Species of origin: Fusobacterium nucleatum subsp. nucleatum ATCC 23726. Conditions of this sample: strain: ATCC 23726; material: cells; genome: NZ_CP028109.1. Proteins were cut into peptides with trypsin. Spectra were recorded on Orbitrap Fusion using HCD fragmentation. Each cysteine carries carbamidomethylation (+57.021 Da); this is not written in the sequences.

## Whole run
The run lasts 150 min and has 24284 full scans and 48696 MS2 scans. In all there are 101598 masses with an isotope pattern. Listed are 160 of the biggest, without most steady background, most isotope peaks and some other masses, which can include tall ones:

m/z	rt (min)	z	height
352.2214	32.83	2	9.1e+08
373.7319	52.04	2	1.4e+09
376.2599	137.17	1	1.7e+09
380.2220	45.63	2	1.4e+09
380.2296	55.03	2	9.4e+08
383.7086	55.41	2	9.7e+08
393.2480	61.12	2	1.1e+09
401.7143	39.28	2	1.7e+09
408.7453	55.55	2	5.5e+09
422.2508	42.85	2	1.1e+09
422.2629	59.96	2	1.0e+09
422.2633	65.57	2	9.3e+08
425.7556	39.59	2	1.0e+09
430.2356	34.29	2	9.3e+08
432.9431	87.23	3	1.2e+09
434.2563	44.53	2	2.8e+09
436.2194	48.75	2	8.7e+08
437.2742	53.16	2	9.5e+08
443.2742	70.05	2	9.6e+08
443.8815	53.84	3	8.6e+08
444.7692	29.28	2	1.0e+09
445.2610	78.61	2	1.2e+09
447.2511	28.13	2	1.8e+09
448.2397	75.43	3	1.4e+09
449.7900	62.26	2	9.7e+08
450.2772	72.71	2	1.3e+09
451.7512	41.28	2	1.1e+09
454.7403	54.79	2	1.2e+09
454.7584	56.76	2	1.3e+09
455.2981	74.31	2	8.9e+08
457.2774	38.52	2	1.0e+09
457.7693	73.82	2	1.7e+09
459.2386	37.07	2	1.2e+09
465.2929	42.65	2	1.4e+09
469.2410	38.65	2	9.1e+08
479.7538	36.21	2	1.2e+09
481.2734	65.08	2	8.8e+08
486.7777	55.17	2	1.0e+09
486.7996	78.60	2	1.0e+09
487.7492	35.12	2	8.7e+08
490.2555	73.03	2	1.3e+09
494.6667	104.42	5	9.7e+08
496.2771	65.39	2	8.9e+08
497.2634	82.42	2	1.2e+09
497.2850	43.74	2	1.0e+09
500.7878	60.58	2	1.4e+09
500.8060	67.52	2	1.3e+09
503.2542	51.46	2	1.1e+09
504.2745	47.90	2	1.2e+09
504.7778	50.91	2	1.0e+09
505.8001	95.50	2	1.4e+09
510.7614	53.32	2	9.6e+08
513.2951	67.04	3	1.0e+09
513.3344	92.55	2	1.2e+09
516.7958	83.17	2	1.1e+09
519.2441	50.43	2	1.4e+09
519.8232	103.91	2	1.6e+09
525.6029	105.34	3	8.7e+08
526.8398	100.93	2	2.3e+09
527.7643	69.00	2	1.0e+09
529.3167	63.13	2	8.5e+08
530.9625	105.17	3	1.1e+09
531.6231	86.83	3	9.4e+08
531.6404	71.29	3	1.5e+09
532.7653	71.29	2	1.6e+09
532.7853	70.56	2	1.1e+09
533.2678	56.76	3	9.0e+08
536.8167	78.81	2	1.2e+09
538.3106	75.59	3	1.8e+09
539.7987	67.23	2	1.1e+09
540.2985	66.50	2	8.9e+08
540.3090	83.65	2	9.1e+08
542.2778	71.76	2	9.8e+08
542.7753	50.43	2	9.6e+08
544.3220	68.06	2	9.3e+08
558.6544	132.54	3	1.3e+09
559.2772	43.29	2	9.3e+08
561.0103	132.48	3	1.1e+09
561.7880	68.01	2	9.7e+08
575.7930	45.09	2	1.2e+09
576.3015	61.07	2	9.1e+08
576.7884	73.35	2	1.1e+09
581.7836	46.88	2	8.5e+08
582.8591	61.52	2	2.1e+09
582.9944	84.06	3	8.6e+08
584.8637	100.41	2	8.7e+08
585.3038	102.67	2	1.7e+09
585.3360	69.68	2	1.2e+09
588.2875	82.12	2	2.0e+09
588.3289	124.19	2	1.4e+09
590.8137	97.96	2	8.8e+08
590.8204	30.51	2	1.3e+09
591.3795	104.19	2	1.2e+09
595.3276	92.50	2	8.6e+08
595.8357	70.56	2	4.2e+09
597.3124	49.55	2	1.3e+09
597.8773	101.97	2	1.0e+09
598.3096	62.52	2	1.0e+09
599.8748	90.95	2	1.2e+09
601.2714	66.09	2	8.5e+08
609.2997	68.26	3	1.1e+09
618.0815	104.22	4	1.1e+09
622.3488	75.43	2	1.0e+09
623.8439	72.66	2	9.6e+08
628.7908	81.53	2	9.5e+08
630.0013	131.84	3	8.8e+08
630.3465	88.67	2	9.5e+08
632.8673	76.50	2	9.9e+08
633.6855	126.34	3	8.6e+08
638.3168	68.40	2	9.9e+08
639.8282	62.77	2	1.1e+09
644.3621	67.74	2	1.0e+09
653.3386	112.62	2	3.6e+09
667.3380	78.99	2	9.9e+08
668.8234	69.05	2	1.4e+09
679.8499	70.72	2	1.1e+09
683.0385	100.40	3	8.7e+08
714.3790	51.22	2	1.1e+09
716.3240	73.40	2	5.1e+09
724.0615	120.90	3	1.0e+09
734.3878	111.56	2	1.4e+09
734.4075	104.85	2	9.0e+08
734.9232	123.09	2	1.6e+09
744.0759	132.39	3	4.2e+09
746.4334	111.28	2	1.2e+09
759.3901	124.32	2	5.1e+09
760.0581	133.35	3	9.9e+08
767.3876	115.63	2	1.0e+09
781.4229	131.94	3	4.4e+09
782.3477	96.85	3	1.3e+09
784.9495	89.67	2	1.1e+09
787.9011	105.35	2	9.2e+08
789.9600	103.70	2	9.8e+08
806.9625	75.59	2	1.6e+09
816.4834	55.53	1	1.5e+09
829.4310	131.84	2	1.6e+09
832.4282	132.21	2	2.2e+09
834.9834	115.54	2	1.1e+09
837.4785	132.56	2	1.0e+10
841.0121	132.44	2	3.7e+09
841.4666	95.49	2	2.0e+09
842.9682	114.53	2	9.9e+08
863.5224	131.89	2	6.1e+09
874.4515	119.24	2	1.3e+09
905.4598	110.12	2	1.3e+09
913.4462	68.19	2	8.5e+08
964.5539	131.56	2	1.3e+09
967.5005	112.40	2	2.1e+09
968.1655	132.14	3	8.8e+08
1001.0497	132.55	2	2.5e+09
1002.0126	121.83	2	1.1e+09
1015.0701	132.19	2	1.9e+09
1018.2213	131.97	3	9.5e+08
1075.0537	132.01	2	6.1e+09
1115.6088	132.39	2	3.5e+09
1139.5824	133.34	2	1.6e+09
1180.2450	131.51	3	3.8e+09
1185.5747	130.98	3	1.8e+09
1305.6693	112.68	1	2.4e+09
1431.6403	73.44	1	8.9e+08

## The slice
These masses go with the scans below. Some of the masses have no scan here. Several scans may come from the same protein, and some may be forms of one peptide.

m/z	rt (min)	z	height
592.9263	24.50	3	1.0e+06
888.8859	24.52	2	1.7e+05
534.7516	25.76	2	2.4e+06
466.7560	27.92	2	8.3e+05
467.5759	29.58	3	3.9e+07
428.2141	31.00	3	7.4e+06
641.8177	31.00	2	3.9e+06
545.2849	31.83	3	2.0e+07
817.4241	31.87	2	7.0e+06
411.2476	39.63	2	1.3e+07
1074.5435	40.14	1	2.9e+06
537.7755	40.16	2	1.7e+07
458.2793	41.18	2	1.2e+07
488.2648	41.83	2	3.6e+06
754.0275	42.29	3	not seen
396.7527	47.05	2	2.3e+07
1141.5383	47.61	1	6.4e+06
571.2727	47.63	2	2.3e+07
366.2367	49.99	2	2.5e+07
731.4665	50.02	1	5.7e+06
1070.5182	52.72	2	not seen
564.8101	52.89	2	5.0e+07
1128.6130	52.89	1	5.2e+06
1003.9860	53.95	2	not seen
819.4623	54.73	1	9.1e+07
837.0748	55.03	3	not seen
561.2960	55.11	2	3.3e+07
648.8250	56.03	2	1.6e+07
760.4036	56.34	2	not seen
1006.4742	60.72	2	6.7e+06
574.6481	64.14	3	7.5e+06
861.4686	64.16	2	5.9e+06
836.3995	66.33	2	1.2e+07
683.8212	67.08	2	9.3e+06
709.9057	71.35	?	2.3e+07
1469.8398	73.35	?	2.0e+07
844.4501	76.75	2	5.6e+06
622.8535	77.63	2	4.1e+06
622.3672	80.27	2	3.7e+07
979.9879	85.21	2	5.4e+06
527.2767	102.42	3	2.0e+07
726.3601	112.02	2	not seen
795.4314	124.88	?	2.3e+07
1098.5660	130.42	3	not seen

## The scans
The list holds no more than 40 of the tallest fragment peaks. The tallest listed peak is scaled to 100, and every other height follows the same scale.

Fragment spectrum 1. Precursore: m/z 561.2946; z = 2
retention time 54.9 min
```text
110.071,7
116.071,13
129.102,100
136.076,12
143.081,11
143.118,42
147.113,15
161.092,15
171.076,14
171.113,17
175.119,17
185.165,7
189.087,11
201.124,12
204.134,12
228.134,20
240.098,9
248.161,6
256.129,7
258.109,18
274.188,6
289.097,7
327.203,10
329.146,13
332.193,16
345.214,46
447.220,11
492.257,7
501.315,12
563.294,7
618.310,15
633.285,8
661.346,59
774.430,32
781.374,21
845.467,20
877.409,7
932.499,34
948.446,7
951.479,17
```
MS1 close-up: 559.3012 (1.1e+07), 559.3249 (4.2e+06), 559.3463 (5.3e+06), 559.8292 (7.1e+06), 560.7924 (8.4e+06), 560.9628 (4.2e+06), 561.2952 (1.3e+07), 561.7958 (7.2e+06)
Potential peptides:
- AVGLYSADPTK	firm
Protein: Outer membrane autotransporter barrel domain protein (HMPREF0397_0489, D5RBA4)
Labelled peaks: 147.113 -> y1, 248.161 -> y2, 345.214 -> y3, 618.310 -> y6, 781.374 -> y7, 951.479 -> y9, 171.113 -> b2, 228.134 -> b3, 129.102 -> y1-H2O, 327.203 -> y3-H2O, 143.118 -> a2, 136.076 -> immonium Y
Looks chimeric with: STSAICQVVR (2+), giving 175.119 -> y1, 189.087 -> b2, 274.188 -> y2, 501.315 -> y4, 661.346 -> y5, 774.430 -> y6, 845.467 -> y7, 932.499 -> y8

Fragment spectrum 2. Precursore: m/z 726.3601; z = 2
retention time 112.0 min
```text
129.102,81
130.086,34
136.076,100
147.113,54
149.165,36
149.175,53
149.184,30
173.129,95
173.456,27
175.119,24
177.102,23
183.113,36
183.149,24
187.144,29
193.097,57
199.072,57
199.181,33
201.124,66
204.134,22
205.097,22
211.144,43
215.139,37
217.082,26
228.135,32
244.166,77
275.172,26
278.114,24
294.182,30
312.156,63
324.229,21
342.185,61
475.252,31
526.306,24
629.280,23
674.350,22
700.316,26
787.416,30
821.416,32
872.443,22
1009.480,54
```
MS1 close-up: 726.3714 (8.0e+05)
Potential peptides:
- ESLIGMFAQAEAGK	good
Protein: Outer membrane autotransporter barrel domain protein (HMPREF0397_0489, D5RBA4)
Labelled peaks: 147.113 -> y1, 204.134 -> y2, 275.172 -> y3, 475.252 -> y5, 674.350 -> y7, 821.416 -> y8, 1009.480 -> y10, 217.082 -> b2, 129.102 -> y1-H2O, 130.086 -> y1-NH3, 199.072 -> b2-H2O, 312.156 -> b3-H2O

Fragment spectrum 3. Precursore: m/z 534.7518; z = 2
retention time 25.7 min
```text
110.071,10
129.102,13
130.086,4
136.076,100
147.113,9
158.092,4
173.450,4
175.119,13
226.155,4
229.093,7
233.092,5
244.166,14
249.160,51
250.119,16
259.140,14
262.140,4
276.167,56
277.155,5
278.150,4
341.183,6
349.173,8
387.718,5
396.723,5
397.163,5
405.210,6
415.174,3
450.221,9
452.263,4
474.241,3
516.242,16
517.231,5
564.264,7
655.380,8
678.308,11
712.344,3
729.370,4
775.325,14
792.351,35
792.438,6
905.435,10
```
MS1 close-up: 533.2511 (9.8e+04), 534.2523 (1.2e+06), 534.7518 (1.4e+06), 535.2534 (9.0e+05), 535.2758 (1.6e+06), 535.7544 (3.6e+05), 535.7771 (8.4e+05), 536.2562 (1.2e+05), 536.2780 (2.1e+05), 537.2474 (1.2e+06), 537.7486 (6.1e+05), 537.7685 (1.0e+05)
Potential peptides:
- YLNNNTSDK	firm
Protein: Outer membrane autotransporter barrel domain protein (HMPREF0397_0489, D5RBA4)
Labelled peaks: 147.113 -> y1, 262.140 -> y2, 349.173 -> y3, 450.221 -> y4, 564.264 -> y5, 678.308 -> y6, 792.351 -> y7, 905.435 -> y8, 277.155 -> b2, 129.102 -> y1-H2O, 130.086 -> y1-NH3, 775.325 -> y7-NH3, 249.160 -> a2, 229.093 -> int NN, 136.076 -> immonium Y

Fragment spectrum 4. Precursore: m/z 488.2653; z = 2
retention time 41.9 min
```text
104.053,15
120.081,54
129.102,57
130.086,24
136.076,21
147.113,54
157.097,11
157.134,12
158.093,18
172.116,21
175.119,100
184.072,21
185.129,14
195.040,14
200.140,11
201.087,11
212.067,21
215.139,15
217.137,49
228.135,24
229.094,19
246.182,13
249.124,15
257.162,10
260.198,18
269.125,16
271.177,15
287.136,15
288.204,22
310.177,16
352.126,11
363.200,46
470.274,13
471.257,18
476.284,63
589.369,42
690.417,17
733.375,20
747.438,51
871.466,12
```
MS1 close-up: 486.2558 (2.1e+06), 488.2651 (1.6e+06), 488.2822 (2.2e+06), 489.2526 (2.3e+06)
Potential peptides:
- NNGTLISTR	tentative
- NNGTILSTR	tentative
Protein: Outer membrane autotransporter barrel domain protein (HMPREF0397_0489, D5RBA4)
Labelled peaks for the leading candidate: 175.119 -> y1, 363.200 -> y3, 476.284 -> y4, 589.369 -> y5, 690.417 -> y6, 747.438 -> y7, 229.094 -> b2, 158.093 -> y1-NH3, 212.067 -> b2-NH3

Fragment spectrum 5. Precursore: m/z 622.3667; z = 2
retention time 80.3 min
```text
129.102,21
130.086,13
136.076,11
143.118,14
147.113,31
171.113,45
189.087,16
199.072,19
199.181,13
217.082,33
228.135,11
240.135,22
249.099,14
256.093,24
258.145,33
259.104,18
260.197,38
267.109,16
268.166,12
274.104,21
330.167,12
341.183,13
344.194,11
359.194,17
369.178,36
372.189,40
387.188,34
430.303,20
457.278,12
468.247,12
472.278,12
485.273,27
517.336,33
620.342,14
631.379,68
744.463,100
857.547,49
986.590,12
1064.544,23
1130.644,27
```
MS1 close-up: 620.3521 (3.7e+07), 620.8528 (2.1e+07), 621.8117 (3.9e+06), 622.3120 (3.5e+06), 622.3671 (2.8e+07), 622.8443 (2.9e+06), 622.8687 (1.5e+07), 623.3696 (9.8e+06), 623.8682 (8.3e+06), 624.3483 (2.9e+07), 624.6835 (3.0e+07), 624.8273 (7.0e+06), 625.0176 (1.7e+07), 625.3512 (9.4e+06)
Potential peptides:
- LGSEIINSGIIK	firm
Protein: Outer membrane autotransporter barrel domain protein (HMPREF0397_0489, D5RBA4)
Labelled peaks: 147.113 -> y1, 260.197 -> y2, 430.303 -> y4, 517.336 -> y5, 631.379 -> y6, 744.463 -> y7, 857.547 -> y8, 986.590 -> y9, 1130.644 -> y11, 171.113 -> b2, 258.145 -> b3, 387.188 -> b4, 129.102 -> y1-H2O, 130.086 -> y1-NH3, 240.135 -> b3-H2O, 369.178 -> b4-H2O, 143.118 -> a2, 359.194 -> a4, 189.087 -> int SE-CO, 199.072 -> int SE-H2O, 217.082 -> int SE, 228.135 -> int IN, 256.093 -> int GSE-H2O, 259.104 -> int NSG, 274.104 -> int GSE, 330.167 -> int SEI, 372.189 -> int INSG

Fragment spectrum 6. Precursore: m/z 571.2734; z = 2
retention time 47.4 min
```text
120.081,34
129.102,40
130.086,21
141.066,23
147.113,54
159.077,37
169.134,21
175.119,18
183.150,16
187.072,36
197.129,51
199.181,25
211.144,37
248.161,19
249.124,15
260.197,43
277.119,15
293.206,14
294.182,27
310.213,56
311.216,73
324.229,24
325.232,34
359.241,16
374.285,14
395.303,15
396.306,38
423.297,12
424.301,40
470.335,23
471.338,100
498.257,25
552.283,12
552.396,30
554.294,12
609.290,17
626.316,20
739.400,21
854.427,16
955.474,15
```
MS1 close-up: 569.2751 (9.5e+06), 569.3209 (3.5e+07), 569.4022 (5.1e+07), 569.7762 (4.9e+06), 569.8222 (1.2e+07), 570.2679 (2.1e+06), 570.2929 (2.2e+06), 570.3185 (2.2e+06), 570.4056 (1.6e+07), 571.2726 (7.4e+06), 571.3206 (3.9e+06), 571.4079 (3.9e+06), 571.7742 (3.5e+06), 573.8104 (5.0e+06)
Potential peptides:
- GETDIQSYTK	firm
Protein: Outer membrane autotransporter barrel domain protein (HMPREF0397_0489, D5RBA4)
Labelled peaks: 147.113 -> y1, 248.161 -> y2, 498.257 -> y4, 626.316 -> y5, 739.400 -> y6, 854.427 -> y7, 955.474 -> y8, 187.072 -> b2, 129.102 -> y1-H2O, 130.086 -> y1-NH3, 609.290 -> y5-NH3, 159.077 -> a2

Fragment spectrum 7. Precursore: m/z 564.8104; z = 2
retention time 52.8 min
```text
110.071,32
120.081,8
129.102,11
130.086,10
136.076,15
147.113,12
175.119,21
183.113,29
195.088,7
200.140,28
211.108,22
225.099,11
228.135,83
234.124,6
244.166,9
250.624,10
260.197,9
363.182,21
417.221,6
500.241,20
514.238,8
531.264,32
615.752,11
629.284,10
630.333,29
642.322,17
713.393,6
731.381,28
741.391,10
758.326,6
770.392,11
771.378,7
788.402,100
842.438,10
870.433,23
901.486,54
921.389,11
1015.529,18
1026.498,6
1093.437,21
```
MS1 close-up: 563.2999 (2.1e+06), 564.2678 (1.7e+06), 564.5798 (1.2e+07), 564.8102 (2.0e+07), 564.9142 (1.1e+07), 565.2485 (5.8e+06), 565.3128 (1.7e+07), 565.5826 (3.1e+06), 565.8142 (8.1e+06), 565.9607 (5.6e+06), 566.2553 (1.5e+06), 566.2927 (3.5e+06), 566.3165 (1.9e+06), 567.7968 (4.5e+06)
Potential peptides:
- INLGTVNQNR	firm
Protein: Outer membrane autotransporter barrel domain protein (HMPREF0397_0489, D5RBA4)
Labelled peaks: 175.119 -> y1, 417.221 -> y3, 531.264 -> y4, 630.333 -> y5, 731.381 -> y6, 788.402 -> y7, 901.486 -> y8, 1015.529 -> y9, 228.135 -> b2, 514.238 -> y4-NH3, 770.392 -> y7-H2O, 771.378 -> y7-NH3, 211.108 -> b2-NH3, 200.140 -> a2
Looks chimeric with: LNFSHGDYEEHGMR (3+), giving 363.182 -> y3, 500.241 -> y4, 629.284 -> y5, 758.326 -> y6, 921.389 -> y7, 1093.437 -> y9

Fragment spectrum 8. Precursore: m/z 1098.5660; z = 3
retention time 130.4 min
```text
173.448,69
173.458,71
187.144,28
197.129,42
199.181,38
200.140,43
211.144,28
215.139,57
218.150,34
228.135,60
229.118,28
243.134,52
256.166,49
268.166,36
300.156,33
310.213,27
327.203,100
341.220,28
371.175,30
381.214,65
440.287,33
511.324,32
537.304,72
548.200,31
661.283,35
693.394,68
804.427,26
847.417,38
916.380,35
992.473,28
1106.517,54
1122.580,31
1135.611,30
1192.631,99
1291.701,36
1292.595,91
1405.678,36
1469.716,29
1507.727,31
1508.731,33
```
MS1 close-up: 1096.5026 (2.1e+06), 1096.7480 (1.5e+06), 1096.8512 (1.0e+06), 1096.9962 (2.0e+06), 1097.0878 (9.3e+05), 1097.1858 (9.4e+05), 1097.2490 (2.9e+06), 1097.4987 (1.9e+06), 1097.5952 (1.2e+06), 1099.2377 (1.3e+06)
Potential peptides:
- GVVAIASEGTTFNGGNATIELVGSNIQGVGVYAK	good
Protein: Outer membrane autotransporter barrel domain protein (HMPREF0397_0489, D5RBA4)
Labelled peaks: 218.150 -> y2, 381.214 -> y3, 537.304 -> y5, 693.394 -> y7, 1135.611 -> y11, 1192.631 -> y12, 1291.701 -> y13, 256.166 -> b3, 327.203 -> b4, 440.287 -> b5, 511.324 -> b6, 200.140 -> y2-H2O, 804.427 -> y8-NH3

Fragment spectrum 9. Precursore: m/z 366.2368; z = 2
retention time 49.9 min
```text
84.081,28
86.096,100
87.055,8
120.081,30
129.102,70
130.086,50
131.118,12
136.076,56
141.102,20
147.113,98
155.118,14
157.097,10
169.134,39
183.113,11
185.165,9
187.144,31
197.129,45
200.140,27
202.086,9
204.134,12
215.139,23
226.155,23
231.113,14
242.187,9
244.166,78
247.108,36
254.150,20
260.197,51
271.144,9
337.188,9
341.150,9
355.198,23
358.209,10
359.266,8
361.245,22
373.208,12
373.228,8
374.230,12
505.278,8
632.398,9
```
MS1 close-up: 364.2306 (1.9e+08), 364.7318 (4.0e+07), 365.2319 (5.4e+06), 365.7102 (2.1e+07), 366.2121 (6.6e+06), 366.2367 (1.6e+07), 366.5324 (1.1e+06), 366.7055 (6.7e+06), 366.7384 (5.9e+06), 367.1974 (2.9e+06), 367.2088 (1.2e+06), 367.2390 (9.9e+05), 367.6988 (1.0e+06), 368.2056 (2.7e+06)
Potential peptides:
- VGTITLK	firm
Protein: Outer membrane autotransporter barrel domain protein (HMPREF0397_0489, D5RBA4)
Labelled peaks: 147.113 -> y1, 260.197 -> y2, 361.245 -> y3, 632.398 -> y6, 157.097 -> b2, 130.086 -> y1-NH3, 242.187 -> y2-H2O, 129.102 -> a2, 373.208 -> int GTIT, 84.081 -> immonium K-NH3, 86.096 -> immonium L/I

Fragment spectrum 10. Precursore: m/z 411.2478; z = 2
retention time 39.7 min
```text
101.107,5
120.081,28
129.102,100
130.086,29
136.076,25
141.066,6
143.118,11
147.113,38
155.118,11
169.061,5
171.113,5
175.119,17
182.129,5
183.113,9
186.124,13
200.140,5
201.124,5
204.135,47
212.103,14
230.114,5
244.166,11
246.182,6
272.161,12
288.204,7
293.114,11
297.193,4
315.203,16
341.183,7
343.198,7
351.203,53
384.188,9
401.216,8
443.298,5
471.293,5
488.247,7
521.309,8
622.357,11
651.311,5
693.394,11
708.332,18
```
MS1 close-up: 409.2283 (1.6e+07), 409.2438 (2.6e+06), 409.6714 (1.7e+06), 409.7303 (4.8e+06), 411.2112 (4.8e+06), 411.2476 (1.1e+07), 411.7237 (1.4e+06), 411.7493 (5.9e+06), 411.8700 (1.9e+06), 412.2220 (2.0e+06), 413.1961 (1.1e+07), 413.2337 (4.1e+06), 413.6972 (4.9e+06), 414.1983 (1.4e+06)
Potential peptides:
- KATGIFGK	firm
Protein: Outer membrane autotransporter barrel domain protein (HMPREF0397_0489, D5RBA4)
Labelled peaks: 147.113 -> y1, 204.135 -> y2, 351.203 -> y3, 521.309 -> y5, 622.357 -> y6, 693.394 -> y7, 200.140 -> b2, 471.293 -> b5, 129.102 -> y1-H2O, 130.086 -> y1-NH3, 186.124 -> y2-H2O, 182.129 -> b2-H2O, 183.113 -> b2-NH3, 341.183 -> b4-NH3, 101.107 -> a1, 443.298 -> a5, 143.118 -> int GI-CO, 171.113 -> int GI, 212.103 -> int ATG-H2O, 230.114 -> int ATG, 272.161 -> int TGI, 343.198 -> int ATGI, 120.081 -> immonium F

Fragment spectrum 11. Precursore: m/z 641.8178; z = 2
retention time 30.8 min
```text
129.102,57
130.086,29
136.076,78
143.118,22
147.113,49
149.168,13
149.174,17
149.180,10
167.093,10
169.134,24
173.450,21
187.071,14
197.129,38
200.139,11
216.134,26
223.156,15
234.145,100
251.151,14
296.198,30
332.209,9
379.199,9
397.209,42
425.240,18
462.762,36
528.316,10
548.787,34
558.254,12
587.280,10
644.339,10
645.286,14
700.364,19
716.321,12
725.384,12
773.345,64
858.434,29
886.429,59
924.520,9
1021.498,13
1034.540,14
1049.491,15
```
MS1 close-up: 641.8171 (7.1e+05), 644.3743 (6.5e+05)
Potential peptides:
- ADGDGK(+14.02)SAGIYSK	good
Protein: Outer membrane autotransporter barrel domain protein (HMPREF0397_0489, D5RBA4)
Labelled peaks: 147.113 -> y1, 234.145 -> y2, 397.209 -> y3, 725.384 -> y7, 924.520 -> y9, 462.762 -> y9^2, 548.787 -> y11^2, 187.071 -> b2, 558.254 -> b6, 645.286 -> b7, 716.321 -> b8, 773.345 -> b9, 886.429 -> b10, 1049.491 -> b11, 129.102 -> y1-H2O, 130.086 -> y1-NH3, 216.134 -> y2-H2O, 379.199 -> y3-H2O, 858.434 -> a10, 1021.498 -> a11, 200.139 -> int GK(+14.02), 136.076 -> immonium Y

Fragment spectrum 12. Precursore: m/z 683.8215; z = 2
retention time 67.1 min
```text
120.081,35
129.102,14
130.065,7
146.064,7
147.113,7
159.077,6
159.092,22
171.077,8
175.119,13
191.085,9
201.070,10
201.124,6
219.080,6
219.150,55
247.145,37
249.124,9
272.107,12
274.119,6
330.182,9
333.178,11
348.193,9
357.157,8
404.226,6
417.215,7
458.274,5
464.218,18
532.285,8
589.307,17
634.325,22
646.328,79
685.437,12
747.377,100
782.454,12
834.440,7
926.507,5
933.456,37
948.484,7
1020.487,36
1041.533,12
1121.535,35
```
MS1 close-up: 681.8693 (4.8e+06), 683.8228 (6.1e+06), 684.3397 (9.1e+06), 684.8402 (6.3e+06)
Potential peptides:
- MSAENSIGIMGEK	good
Protein: Outer membrane autotransporter barrel domain protein (HMPREF0397_0489, D5RBA4)
Labelled peaks: 147.113 -> y1, 333.178 -> y3, 464.218 -> y4, 634.325 -> y6, 834.440 -> y8, 948.484 -> y9, 219.080 -> b2, 129.102 -> y1-H2O, 201.070 -> b2-H2O, 272.107 -> b3-H2O, 191.085 -> a2
Looks chimeric with: VFTSWTGGGAAASR (2+), giving 175.119 -> y1, 247.145 -> b2, 348.193 -> b3, 404.226 -> y4, 532.285 -> y6, 589.307 -> y7, 646.328 -> y8, 747.377 -> y9, 933.456 -> y10, 1020.487 -> y11, 1121.535 -> y12

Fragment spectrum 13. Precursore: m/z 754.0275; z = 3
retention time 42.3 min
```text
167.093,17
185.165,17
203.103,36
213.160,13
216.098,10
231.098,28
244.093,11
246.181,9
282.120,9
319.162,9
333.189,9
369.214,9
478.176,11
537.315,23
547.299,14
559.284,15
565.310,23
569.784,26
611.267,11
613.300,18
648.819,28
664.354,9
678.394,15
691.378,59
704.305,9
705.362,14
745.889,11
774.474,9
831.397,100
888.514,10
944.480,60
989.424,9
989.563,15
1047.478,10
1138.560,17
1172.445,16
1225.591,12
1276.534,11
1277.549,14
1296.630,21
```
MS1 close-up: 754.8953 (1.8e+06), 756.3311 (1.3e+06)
Potential peptides:
- NESSHANTESDVTNSGK(+14.02)IEVK	speculative
Protein: Outer membrane autotransporter barrel domain protein (HMPREF0397_0489, D5RBA4), if the peptide is right
Labelled peaks: 246.181 -> y2, 774.474 -> y7, 888.514 -> y8, 989.563 -> y9, 244.093 -> b2, 1172.445 -> b11, 216.098 -> a2

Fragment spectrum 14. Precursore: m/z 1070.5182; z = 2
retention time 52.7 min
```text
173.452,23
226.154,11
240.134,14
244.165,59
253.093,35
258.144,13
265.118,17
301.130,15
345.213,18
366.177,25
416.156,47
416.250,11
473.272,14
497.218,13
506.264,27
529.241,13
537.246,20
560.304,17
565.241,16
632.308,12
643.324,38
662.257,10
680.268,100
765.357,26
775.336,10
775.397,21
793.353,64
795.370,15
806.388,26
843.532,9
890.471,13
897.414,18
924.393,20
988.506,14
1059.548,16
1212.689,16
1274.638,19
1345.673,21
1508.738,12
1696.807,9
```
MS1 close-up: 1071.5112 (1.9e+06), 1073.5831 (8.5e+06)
Potential peptides:
- KESVGMYATNANVTNSGATPK	firm
Protein: Outer membrane autotransporter barrel domain protein (HMPREF0397_0489, D5RBA4)
Labelled peaks: 244.165 -> y2, 345.213 -> y3, 416.250 -> y4, 473.272 -> y5, 560.304 -> y6, 775.397 -> y8, 988.506 -> y10, 1059.548 -> y11, 1274.638 -> y13, 1345.673 -> y14, 1508.738 -> y15, 1696.807 -> y17, 258.144 -> b2, 632.308 -> b6, 795.370 -> b7, 226.154 -> y2-H2O, 240.134 -> b2-H2O

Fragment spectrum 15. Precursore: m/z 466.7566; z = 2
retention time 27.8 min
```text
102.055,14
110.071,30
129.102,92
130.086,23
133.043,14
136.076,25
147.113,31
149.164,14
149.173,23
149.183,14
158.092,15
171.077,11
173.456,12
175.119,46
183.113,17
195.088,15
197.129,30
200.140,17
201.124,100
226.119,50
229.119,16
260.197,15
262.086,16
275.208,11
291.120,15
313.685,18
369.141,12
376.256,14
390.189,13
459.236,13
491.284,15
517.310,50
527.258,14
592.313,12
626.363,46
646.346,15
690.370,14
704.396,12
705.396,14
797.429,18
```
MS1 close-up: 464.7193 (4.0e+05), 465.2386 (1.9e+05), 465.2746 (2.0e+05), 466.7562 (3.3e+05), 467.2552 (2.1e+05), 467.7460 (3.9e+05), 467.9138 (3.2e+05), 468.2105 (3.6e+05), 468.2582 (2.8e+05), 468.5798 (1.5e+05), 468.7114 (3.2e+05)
Potential peptides:
- DINVN(+0.98)TKK	firm
Protein: Outer membrane autotransporter barrel domain protein (HMPREF0397_0489, D5RBA4)
Labelled peaks: 147.113 -> y1, 275.208 -> y2, 376.256 -> y3, 491.284 -> y4, 704.396 -> y6, 229.119 -> b2, 129.102 -> y1-H2O, 130.086 -> y1-NH3, 201.124 -> a2

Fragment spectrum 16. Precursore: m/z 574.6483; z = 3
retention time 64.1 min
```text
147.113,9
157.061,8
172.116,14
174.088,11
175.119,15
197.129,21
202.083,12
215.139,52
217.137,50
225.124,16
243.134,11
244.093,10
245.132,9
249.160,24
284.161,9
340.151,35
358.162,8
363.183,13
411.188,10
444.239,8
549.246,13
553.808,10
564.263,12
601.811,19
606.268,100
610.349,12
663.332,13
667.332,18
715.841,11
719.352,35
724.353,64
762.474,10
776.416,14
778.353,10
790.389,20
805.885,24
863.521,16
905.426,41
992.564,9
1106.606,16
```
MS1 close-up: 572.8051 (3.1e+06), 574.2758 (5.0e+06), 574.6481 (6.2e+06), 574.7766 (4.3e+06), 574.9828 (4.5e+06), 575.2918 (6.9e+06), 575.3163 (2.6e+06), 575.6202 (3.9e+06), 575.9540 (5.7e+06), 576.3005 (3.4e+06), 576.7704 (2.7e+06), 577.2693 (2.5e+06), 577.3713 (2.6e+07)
Potential peptides:
- NSSTLLNETTGK(+14.02)ITTK	speculative
Protein: Outer membrane autotransporter barrel domain protein (HMPREF0397_0489, D5RBA4), if the peptide is right
Labelled peaks: 147.113 -> y1, 762.474 -> y7, 863.521 -> y8, 992.564 -> y9, 1106.606 -> y10, 553.808 -> y10^2, 610.349 -> y11^2, 202.083 -> b2, 174.088 -> a2

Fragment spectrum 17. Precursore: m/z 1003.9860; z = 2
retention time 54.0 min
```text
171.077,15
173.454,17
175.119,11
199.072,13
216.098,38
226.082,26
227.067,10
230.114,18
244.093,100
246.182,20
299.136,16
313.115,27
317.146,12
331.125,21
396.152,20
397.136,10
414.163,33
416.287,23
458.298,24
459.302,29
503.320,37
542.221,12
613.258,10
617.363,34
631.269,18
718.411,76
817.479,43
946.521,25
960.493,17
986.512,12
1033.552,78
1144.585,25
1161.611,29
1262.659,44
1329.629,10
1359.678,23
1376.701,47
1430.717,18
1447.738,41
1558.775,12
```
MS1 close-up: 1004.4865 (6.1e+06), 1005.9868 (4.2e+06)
Potential peptides:
- NESTQANTQSEVTNSGLVK	firm
Protein: Outer membrane autotransporter barrel domain protein (HMPREF0397_0489, D5RBA4)
Labelled peaks: 246.182 -> y2, 416.287 -> y4, 503.320 -> y5, 617.363 -> y6, 718.411 -> y7, 817.479 -> y8, 946.521 -> y9, 1033.552 -> y10, 1161.611 -> y11, 1262.659 -> y12, 1376.701 -> y13, 1447.738 -> y14, 244.093 -> b2, 331.125 -> b3, 631.269 -> b6, 1144.585 -> y11-NH3, 1359.678 -> y13-NH3, 1430.717 -> y14-NH3, 1558.775 -> y15-NH3, 226.082 -> b2-H2O, 227.067 -> b2-NH3, 313.115 -> b3-H2O, 414.163 -> b4-H2O, 542.221 -> b5-H2O, 613.258 -> b6-H2O, 216.098 -> a2, 230.114 -> int TQ, 299.136 -> int STQ-H2O, 317.146 -> int STQ

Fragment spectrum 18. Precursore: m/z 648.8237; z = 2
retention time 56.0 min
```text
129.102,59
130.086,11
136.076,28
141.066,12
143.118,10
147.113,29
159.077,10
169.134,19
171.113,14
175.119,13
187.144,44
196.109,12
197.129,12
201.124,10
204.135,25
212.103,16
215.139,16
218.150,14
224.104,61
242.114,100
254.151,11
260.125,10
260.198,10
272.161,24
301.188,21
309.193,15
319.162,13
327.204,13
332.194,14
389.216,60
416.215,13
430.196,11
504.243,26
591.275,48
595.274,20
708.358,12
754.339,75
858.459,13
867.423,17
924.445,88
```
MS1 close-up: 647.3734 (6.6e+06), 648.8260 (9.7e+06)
Potential peptides:
- GTTIGIYSDGNAK	firm
Protein: Outer membrane autotransporter barrel domain protein (HMPREF0397_0489, D5RBA4)
Labelled peaks: 147.113 -> y1, 218.150 -> y2, 332.194 -> y3, 389.216 -> y4, 504.243 -> y5, 591.275 -> y6, 754.339 -> y7, 867.423 -> y8, 924.445 -> y9, 159.077 -> b2, 260.125 -> b3, 129.102 -> y1-H2O, 130.086 -> y1-NH3, 201.124 -> y2-NH3, 141.066 -> b2-H2O, 242.114 -> b3-H2O, 143.118 -> int IG-CO, 171.113 -> int IG, 187.144 -> int TI-CO, 197.129 -> int TI-H2O, 215.139 -> int TI, 254.151 -> int TIG-H2O, 272.161 -> int TIG, 136.076 -> immonium Y

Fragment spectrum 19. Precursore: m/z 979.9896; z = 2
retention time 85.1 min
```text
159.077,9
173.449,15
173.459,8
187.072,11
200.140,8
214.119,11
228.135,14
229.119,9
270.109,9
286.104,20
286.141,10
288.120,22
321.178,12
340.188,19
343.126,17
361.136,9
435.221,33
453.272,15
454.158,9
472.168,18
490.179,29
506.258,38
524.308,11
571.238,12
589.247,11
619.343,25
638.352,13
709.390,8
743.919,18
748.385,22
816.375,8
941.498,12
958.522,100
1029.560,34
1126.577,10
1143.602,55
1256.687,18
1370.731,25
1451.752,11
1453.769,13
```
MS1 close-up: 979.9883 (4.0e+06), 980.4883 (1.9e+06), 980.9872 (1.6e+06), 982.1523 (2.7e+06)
Potential peptides:
- DSTGEVNINAPIELANSSK	firm
Protein: Outer membrane autotransporter barrel domain protein (HMPREF0397_0489, D5RBA4)
Labelled peaks: 321.178 -> y3, 435.221 -> y4, 506.258 -> y5, 619.343 -> y6, 748.385 -> y7, 958.522 -> y9, 1029.560 -> y10, 1143.602 -> y11, 1256.687 -> y12, 1370.731 -> y13, 361.136 -> b4, 490.179 -> b5, 589.247 -> b6, 816.375 -> b8, 941.498 -> y9-NH3, 1126.577 -> y11-NH3, 286.104 -> b3-H2O, 343.126 -> b4-H2O, 472.168 -> b5-H2O, 571.238 -> b6-H2O, 159.077 -> int TG, 187.072 -> int GE, 200.140 -> int NI-CO, 214.119 -> int VN, 228.135 -> int NI, 229.119 -> int EV, 270.109 -> int TGE-H2O, 286.141 -> int GEV, 288.120 -> int TGE, 340.188 -> int PIE, 453.272 -> int PIEL, 524.308 -> int PIELA, 638.352 -> int PIELAN

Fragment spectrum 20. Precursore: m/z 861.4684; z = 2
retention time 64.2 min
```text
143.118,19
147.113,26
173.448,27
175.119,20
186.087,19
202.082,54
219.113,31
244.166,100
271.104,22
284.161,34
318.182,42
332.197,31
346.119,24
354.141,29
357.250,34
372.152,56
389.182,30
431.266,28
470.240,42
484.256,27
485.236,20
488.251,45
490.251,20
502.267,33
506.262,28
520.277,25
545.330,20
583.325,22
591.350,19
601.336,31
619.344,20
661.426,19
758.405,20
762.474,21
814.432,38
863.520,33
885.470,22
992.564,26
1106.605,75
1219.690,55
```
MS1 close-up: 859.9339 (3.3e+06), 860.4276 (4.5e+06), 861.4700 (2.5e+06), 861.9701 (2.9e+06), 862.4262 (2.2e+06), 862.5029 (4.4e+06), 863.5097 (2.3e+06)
Potential peptides:
- NSSTLLNETTGK(+14.02)ITTK	fair
- NSSTLLNETTGKITTK(+14.02)	speculative
Protein: Outer membrane autotransporter barrel domain protein (HMPREF0397_0489, D5RBA4), if the peptide is right
Labelled peaks for the leading candidate: 147.113 -> y1, 661.426 -> y6, 762.474 -> y7, 863.520 -> y8, 992.564 -> y9, 1106.605 -> y10, 1219.690 -> y11, 202.082 -> b2, 271.104 -> b3-H2O, 372.152 -> b4-H2O, 485.236 -> b5-H2O, 357.250 -> int K(+14.02)IT

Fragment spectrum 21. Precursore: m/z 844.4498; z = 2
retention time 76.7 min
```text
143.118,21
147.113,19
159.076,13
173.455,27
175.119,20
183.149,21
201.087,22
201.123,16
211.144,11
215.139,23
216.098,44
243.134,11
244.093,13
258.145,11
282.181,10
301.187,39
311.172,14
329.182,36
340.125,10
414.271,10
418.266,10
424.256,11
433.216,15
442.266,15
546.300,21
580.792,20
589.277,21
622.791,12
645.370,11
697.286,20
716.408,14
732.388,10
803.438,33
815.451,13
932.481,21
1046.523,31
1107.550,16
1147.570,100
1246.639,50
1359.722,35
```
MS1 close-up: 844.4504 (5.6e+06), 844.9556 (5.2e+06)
Potential peptides:
- SAGILVTNESAVINSGR	firm
Protein: Outer membrane autotransporter barrel domain protein (HMPREF0397_0489, D5RBA4)
Labelled peaks: 175.119 -> y1, 433.216 -> y4, 546.300 -> y5, 645.370 -> y6, 716.408 -> y7, 803.438 -> y8, 932.481 -> y9, 1046.523 -> y10, 1147.570 -> y11, 1246.639 -> y12, 1359.722 -> y13, 159.076 -> b2, 216.098 -> b3, 329.182 -> b4, 442.266 -> b5, 311.172 -> b4-H2O, 424.256 -> b5-H2O, 301.187 -> a4, 414.271 -> a5, 201.123 -> int VT, 244.093 -> int NE, 258.145 -> int SAV

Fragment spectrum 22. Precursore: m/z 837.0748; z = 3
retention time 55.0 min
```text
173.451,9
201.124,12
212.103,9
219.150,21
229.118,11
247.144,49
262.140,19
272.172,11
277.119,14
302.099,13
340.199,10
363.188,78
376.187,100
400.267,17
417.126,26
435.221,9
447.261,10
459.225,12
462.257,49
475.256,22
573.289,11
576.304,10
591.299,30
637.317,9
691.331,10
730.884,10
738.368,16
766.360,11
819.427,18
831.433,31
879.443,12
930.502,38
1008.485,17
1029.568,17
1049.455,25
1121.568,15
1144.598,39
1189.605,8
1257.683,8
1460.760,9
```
Potential peptides:
- KYDGASTNPDPNKLELETTSNSK	good
Protein: Outer membrane autotransporter barrel domain protein (HMPREF0397_0489, D5RBA4)
Labelled peaks: 435.221 -> y4, 637.317 -> y6, 766.360 -> y7, 879.443 -> y8, 1008.485 -> y9, 1121.568 -> y10, 1460.760 -> y13, 730.884 -> y13^2, 1049.455 -> b10

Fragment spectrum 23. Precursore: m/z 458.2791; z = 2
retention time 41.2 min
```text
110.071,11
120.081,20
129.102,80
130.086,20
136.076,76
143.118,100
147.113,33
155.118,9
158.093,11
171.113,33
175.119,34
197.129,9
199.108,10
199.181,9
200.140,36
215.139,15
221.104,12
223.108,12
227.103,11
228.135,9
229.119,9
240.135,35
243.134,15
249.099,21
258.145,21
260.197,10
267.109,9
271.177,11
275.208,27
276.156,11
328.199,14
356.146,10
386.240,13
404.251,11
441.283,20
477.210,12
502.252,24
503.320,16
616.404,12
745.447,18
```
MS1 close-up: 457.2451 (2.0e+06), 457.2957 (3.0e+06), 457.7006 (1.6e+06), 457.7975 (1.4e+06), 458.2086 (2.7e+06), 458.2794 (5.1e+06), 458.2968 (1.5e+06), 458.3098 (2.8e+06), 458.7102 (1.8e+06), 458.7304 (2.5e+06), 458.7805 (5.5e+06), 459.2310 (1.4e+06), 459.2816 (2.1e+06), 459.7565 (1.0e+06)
Potential peptides:
- GIEIVEKK	firm
Protein: Outer membrane autotransporter barrel domain protein (HMPREF0397_0489, D5RBA4)
Labelled peaks: 147.113 -> y1, 275.208 -> y2, 404.251 -> y3, 503.320 -> y4, 616.404 -> y5, 745.447 -> y6, 171.113 -> b2, 129.102 -> y1-H2O, 130.086 -> y1-NH3, 386.240 -> y3-H2O, 143.118 -> a2

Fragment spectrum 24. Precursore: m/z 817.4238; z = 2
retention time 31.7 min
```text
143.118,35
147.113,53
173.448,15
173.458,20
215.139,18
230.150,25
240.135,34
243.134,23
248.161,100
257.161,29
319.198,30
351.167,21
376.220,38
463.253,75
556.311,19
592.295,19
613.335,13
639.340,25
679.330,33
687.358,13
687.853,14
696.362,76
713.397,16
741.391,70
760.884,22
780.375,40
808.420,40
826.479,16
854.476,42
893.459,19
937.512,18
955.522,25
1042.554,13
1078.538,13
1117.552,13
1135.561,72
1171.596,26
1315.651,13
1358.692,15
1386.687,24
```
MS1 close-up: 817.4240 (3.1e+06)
Potential peptides:
- IENK(+14.02)GGQITSESGATK	good
Protein: Outer membrane autotransporter barrel domain protein (HMPREF0397_0489, D5RBA4)
Labelled peaks: 147.113 -> y1, 248.161 -> y2, 319.198 -> y3, 376.220 -> y4, 463.253 -> y5, 592.295 -> y6, 679.330 -> y7, 780.375 -> y8, 893.459 -> y9, 1078.538 -> y11, 1135.561 -> y12, 639.340 -> y13^2, 696.362 -> y14^2, 760.884 -> y15^2, 243.134 -> b2, 556.311 -> b5, 613.335 -> b6, 741.391 -> b7, 854.476 -> b8, 955.522 -> b9, 1042.554 -> b10, 1171.596 -> b11, 1315.651 -> b13, 1386.687 -> b14, 230.150 -> y2-H2O, 1117.552 -> y12-H2O, 687.358 -> y14-H2O^2, 687.853 -> y14-NH3^2, 937.512 -> b9-H2O, 215.139 -> a2, 713.397 -> a7, 826.479 -> a8, 1358.692 -> a14, 808.420 -> prec-H2O^2, 257.161 -> int NK(+14.02)

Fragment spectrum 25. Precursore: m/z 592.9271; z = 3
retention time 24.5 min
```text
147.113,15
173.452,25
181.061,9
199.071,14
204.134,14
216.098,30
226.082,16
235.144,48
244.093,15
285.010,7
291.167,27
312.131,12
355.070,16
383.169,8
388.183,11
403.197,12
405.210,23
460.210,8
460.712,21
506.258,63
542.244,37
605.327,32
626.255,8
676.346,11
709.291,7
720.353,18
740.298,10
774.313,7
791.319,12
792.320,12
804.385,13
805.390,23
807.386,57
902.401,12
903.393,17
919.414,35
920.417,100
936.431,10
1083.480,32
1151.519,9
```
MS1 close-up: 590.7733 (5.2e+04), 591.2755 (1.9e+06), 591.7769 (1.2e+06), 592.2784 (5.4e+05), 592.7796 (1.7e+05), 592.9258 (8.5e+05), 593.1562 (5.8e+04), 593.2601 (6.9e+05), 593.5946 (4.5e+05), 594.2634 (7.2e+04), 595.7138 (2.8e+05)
Potential peptides:
- NESSHANTESDVTNSGK	firm
Protein: Outer membrane autotransporter barrel domain protein (HMPREF0397_0489, D5RBA4)
Labelled peaks: 147.113 -> y1, 204.134 -> y2, 291.167 -> y3, 405.210 -> y4, 506.258 -> y5, 605.327 -> y6, 720.353 -> y7, 807.386 -> y8, 936.431 -> y9, 1151.519 -> y11, 244.093 -> b2, 626.255 -> b6, 740.298 -> b7, 388.183 -> y4-NH3, 226.082 -> b2-H2O, 216.098 -> a2, 312.131 -> int SSH, 383.169 -> int SSHA

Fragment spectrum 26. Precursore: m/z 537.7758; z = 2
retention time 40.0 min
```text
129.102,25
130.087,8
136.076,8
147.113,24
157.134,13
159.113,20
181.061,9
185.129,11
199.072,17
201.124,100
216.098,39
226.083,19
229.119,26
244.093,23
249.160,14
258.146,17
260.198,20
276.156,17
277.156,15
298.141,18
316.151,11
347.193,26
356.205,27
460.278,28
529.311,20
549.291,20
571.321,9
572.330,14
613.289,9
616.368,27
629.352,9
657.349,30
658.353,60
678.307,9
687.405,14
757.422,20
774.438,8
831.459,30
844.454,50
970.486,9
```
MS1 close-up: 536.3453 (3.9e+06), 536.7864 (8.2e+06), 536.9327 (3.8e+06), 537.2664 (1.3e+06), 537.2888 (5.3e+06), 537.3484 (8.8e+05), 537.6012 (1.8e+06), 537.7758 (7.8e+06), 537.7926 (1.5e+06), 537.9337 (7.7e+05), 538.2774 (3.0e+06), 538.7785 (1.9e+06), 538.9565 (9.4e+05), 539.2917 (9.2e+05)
Potential peptides:
- NEGSAGVLAEK	firm
Protein: Outer membrane autotransporter barrel domain protein (HMPREF0397_0489, D5RBA4)
Labelled peaks: 147.113 -> y1, 276.156 -> y2, 347.193 -> y3, 460.278 -> y4, 616.368 -> y6, 687.405 -> y7, 774.438 -> y8, 831.459 -> y9, 244.093 -> b2, 129.102 -> y1-H2O, 130.087 -> y1-NH3, 258.146 -> y2-H2O, 226.083 -> b2-H2O, 216.098 -> a2
Looks chimeric with: DLSVEERPK (2+), giving 229.119 -> b2, 316.151 -> b3, 529.311 -> y4, 658.353 -> y5, 757.422 -> y6, 844.454 -> y7

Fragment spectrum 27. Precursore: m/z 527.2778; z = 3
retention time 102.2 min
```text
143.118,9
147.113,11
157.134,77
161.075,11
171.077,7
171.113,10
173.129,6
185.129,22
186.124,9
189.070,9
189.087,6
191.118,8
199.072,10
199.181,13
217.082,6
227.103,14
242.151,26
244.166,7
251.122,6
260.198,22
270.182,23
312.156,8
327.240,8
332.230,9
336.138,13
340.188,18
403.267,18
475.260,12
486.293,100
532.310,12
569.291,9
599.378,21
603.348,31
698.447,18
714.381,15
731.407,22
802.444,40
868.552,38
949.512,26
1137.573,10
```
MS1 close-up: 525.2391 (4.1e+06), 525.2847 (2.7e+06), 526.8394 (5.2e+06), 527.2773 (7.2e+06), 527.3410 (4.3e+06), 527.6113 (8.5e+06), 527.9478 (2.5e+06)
Compared with scan 2, this peptide measures about 128.11 Da heavier. Shared peaks include scan 2's b2 and y1. Shifted by that mass: that scan's y3 to 403.267 (y4 here), y5 to 603.348 (y6 here), y7 to 802.444 (y8 here), y8 to 949.512 (y9 here), y10 to 1137.573 (y11 here).
Potential peptides:
- ESLIGMFAQAEAGKK	firm
Protein: Outer membrane autotransporter barrel domain protein (HMPREF0397_0489, D5RBA4)
Labelled peaks: 147.113 -> y1, 332.230 -> y3, 403.267 -> y4, 532.310 -> y5, 603.348 -> y6, 731.407 -> y7, 802.444 -> y8, 949.512 -> y9, 475.260 -> y9^2, 1137.573 -> y11, 569.291 -> y11^2, 217.082 -> b2, 714.381 -> y7-NH3, 199.072 -> b2-H2O, 312.156 -> b3-H2O, 189.087 -> a2, 336.138 -> int GMF
Looks chimeric with: AIGLVIPELK (2+), giving 185.129 -> b2, 242.151 -> b3, 260.198 -> y2, 486.293 -> y4, 599.378 -> y5, 698.447 -> y6, 868.552 -> y8

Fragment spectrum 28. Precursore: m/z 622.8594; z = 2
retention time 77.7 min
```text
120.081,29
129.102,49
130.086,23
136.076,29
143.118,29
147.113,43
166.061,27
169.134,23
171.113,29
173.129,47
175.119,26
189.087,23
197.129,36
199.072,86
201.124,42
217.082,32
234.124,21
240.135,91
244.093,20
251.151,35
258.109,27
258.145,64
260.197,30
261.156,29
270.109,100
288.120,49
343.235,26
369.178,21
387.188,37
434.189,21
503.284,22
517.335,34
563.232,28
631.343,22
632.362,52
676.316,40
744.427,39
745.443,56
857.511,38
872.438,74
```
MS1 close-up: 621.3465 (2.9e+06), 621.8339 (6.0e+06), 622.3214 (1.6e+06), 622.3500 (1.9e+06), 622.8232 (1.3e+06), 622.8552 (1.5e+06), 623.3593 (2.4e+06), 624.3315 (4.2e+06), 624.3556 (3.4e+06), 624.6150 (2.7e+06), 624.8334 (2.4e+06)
Compared with scan 5, the neutral mass is about 0.99 Da heavier. Recurring here: scan 5's b2, b3, b4, y1, y2 and y5. Shifted by that mass: that scan's y6 to 632.362, y7 to 745.443.
Potential peptides:
- LGSEIIN(+0.98)SGIIK	firm
Protein: Outer membrane autotransporter barrel domain protein (HMPREF0397_0489, D5RBA4)
Labelled peaks: 147.113 -> y1, 260.197 -> y2, 517.335 -> y5, 632.362 -> y6, 745.443 -> y7, 171.113 -> b2, 258.145 -> b3, 387.188 -> b4, 872.438 -> b9, 129.102 -> y1-H2O, 130.086 -> y1-NH3, 240.135 -> b3-H2O, 369.178 -> b4-H2O, 143.118 -> a2

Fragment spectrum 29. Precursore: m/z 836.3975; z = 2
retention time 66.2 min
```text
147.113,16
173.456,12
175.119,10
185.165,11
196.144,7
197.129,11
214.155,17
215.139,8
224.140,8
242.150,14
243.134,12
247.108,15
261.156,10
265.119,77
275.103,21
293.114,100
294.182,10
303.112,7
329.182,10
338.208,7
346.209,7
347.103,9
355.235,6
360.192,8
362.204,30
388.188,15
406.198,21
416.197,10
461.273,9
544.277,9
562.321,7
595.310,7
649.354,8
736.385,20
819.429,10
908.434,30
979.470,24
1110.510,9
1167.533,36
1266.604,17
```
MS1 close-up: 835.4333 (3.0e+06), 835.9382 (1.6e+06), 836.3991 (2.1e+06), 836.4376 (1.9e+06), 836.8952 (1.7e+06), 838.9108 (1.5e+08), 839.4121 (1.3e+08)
Potential peptides:
- EYIVGMAGDSSTVTNK	firm
Protein: Outer membrane autotransporter barrel domain protein (HMPREF0397_0489, D5RBA4)
Labelled peaks: 147.113 -> y1, 261.156 -> y2, 362.204 -> y3, 461.273 -> y4, 562.321 -> y5, 649.354 -> y6, 736.385 -> y7, 908.434 -> y9, 979.470 -> y10, 1110.510 -> y11, 1167.533 -> y12, 1266.604 -> y13, 293.114 -> b2, 406.198 -> b3, 275.103 -> b2-H2O, 388.188 -> b3-H2O, 544.277 -> b5-H2O, 265.119 -> a2

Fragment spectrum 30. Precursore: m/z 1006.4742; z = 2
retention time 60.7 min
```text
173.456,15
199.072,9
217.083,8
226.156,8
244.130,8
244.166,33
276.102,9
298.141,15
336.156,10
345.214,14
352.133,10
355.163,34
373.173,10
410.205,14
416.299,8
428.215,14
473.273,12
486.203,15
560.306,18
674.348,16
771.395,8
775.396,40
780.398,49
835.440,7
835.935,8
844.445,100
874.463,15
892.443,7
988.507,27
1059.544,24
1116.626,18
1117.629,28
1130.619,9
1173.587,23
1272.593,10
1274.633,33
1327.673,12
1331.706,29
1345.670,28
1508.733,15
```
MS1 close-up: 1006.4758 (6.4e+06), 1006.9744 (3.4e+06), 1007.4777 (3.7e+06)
Compared with scan 14, this peptide measures about 128.09 Da lighter. Shared peaks include scan 14's y5, y6, y8, y10, y11, y13, y14 and y15.
Potential peptides:
- ESVGMYATNANVTNSGATPK	firm
Protein: Outer membrane autotransporter barrel domain protein (HMPREF0397_0489, D5RBA4)
Labelled peaks: 244.166 -> y2, 345.214 -> y3, 473.273 -> y5, 560.306 -> y6, 674.348 -> y7, 775.396 -> y8, 874.463 -> y9, 988.507 -> y10, 1059.544 -> y11, 1173.587 -> y12, 1274.633 -> y13, 1345.670 -> y14, 1508.733 -> y15, 217.083 -> b2, 373.173 -> b4, 226.156 -> y2-H2O, 1327.673 -> y14-H2O, 199.072 -> b2-H2O, 298.141 -> b3-H2O, 355.163 -> b4-H2O, 486.203 -> b5-H2O, 244.130 -> int SVG, 336.156 -> int YAT, 352.133 -> int GMY

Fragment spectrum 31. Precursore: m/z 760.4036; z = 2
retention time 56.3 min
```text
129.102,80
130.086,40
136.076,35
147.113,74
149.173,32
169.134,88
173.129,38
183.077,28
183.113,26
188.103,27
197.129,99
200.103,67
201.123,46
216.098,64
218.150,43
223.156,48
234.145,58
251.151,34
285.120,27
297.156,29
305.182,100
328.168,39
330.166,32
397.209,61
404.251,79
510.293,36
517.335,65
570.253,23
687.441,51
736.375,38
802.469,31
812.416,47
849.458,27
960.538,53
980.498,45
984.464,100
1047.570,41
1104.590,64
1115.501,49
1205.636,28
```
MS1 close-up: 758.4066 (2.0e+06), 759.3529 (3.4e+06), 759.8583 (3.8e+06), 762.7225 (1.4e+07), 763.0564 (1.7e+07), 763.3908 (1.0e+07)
Potential peptides:
- VTNTGSGTN(+0.98)GIIVSAK	firm
Protein: Outer membrane autotransporter barrel domain protein (HMPREF0397_0489, D5RBA4)
Labelled peaks: 147.113 -> y1, 218.150 -> y2, 305.182 -> y3, 404.251 -> y4, 517.335 -> y5, 687.441 -> y7, 802.469 -> y8, 960.538 -> y10, 1047.570 -> y11, 1104.590 -> y12, 1205.636 -> y13, 201.123 -> b2, 129.102 -> y1-H2O, 130.086 -> y1-NH3, 183.113 -> b2-H2O, 297.156 -> b3-H2O, 173.129 -> a2, 188.103 -> int TN-CO, 216.098 -> int TN

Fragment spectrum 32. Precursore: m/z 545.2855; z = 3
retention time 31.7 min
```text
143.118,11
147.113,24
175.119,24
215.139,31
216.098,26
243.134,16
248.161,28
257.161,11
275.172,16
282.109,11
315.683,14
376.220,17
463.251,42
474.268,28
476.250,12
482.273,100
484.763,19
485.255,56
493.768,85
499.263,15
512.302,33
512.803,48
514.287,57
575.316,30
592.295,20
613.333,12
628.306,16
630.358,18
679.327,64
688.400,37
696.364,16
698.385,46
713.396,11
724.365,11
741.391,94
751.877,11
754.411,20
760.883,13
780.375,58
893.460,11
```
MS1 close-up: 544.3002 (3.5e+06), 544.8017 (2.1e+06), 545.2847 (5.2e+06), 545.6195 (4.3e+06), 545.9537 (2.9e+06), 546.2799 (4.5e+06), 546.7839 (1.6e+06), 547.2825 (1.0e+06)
The same neutral mass as scan 24, at another charge and at about the same time. Shared peaks include scan 24's y4, y5, y6, y7, y8, y9, y14^2 and y15^2.
Potential peptides:
- IENK(+14.02)GGQITSESGATK	good
Protein: Outer membrane autotransporter barrel domain protein (HMPREF0397_0489, D5RBA4)
Labelled peaks: 147.113 -> y1, 248.161 -> y2, 376.220 -> y4, 463.251 -> y5, 592.295 -> y6, 679.327 -> y7, 780.375 -> y8, 893.460 -> y9, 696.364 -> y14^2, 760.883 -> y15^2, 243.134 -> b2, 613.333 -> b6, 741.391 -> b7, 751.877 -> y15-H2O^2, 724.365 -> b7-NH3, 215.139 -> a2, 713.396 -> a7, 216.098 -> int SGA, 257.161 -> int K(+14.02)GG

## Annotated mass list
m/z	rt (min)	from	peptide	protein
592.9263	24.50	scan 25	NESSHANTESDVTNSGK	Outer membrane autotransporter barrel domain protein (D5RBA4)
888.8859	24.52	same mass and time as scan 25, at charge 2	NESSHANTESDVTNSGK	Outer membrane autotransporter barrel domain protein (D5RBA4)
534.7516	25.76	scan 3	YLNNNTSDK	Outer membrane autotransporter barrel domain protein (D5RBA4)
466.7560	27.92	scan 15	DINVN(+0.98)TKK	Outer membrane autotransporter barrel domain protein (D5RBA4)
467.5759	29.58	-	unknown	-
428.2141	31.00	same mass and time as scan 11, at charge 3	ADGDGK(+14.02)SAGIYSK	Outer membrane autotransporter barrel domain protein (D5RBA4)
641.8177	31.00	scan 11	ADGDGK(+14.02)SAGIYSK	Outer membrane autotransporter barrel domain protein (D5RBA4)
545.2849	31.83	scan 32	IENK(+14.02)GGQITSESGATK	Outer membrane autotransporter barrel domain protein (D5RBA4)
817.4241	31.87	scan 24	IENK(+14.02)GGQITSESGATK	Outer membrane autotransporter barrel domain protein (D5RBA4)
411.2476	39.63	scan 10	KATGIFGK	Outer membrane autotransporter barrel domain protein (D5RBA4)
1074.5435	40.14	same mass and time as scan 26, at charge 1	NEGSAGVLAEK	Outer membrane autotransporter barrel domain protein (D5RBA4)
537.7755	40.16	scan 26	NEGSAGVLAEK	Outer membrane autotransporter barrel domain protein (D5RBA4)
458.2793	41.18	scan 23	GIEIVEKK	Outer membrane autotransporter barrel domain protein (D5RBA4)
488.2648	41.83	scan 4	NNGTLISTR (I or L uncertain)	Outer membrane autotransporter barrel domain protein (D5RBA4)
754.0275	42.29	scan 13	NESSHANTESDVTNSGK(+14.02)IEVK (only a guess)	Outer membrane autotransporter barrel domain protein (D5RBA4), if the peptide is right
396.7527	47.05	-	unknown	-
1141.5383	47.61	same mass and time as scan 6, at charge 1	GETDIQSYTK	Outer membrane autotransporter barrel domain protein (D5RBA4)
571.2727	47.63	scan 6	GETDIQSYTK	Outer membrane autotransporter barrel domain protein (D5RBA4)
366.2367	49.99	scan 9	VGTITLK	Outer membrane autotransporter barrel domain protein (D5RBA4)
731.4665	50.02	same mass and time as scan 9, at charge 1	VGTITLK	Outer membrane autotransporter barrel domain protein (D5RBA4)
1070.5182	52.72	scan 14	KESVGMYATNANVTNSGATPK	Outer membrane autotransporter barrel domain protein (D5RBA4)
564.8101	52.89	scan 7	INLGTVNQNR	Outer membrane autotransporter barrel domain protein (D5RBA4)
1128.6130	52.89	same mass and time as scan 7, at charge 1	INLGTVNQNR	Outer membrane autotransporter barrel domain protein (D5RBA4)
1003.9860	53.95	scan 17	NESTQANTQSEVTNSGLVK	Outer membrane autotransporter barrel domain protein (D5RBA4)
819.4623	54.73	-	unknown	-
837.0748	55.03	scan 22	KYDGASTNPDPNKLELETTSNSK	Outer membrane autotransporter barrel domain protein (D5RBA4)
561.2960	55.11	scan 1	AVGLYSADPTK	Outer membrane autotransporter barrel domain protein (D5RBA4)
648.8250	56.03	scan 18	GTTIGIYSDGNAK	Outer membrane autotransporter barrel domain protein (D5RBA4)
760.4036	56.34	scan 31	VTNTGSGTN(+0.98)GIIVSAK	Outer membrane autotransporter barrel domain protein (D5RBA4)
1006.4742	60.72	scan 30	ESVGMYATNANVTNSGATPK	Outer membrane autotransporter barrel domain protein (D5RBA4)
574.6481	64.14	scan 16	NSSTLLNETTGK(+14.02)ITTK (only a guess)	Outer membrane autotransporter barrel domain protein (D5RBA4), if the peptide is right
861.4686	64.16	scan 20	NSSTLLNETTGK(+14.02)ITTK (uncertain)	Outer membrane autotransporter barrel domain protein (D5RBA4), if the peptide is right
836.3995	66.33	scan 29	EYIVGMAGDSSTVTNK	Outer membrane autotransporter barrel domain protein (D5RBA4)
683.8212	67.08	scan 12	MSAENSIGIMGEK	Outer membrane autotransporter barrel domain protein (D5RBA4)
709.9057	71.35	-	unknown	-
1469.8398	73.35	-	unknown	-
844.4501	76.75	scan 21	SAGILVTNESAVINSGR	Outer membrane autotransporter barrel domain protein (D5RBA4)
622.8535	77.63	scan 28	LGSEIIN(+0.98)SGIIK	Outer membrane autotransporter barrel domain protein (D5RBA4)
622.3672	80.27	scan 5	LGSEIINSGIIK	Outer membrane autotransporter barrel domain protein (D5RBA4)
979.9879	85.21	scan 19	DSTGEVNINAPIELANSSK	Outer membrane autotransporter barrel domain protein (D5RBA4)
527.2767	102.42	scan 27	ESLIGMFAQAEAGKK	Outer membrane autotransporter barrel domain protein (D5RBA4)
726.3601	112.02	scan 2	ESLIGMFAQAEAGK	Outer membrane autotransporter barrel domain protein (D5RBA4)
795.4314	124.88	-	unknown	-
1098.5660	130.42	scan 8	GVVAIASEGTTFNGGNATIELVGSNIQGVGVYAK	Outer membrane autotransporter barrel domain protein (D5RBA4)

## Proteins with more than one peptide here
- Scans 1, 2, 3, 4, 5, 6, 7, 8, 9, 10, 11, 12, 14, 15, 17, 18, 19, 21, 22, 23, 24, 25, 26, 27, 28, 29, 30, 31 and 32: 27 peptides of Outer membrane autotransporter barrel domain protein (HMPREF0397_0489, D5RBA4). These scans cover residues 971-1002, 1017-1027, 1068-1076, 1155-1163, 1267-1279, 1308-1339, 1351-1375, 1437-1457, 1536-1552, 1557-1567, 1570-1585, 1594-1605, 1666-1681, 1690-1697, 2051-2065, 2073-2080, 2124-2130, 2157-2166, 2230-2239, 2342-2375, 2518-2540 and 2558-2573 of its 3786 residues. Scans 13, 16 and 20 may belong here too.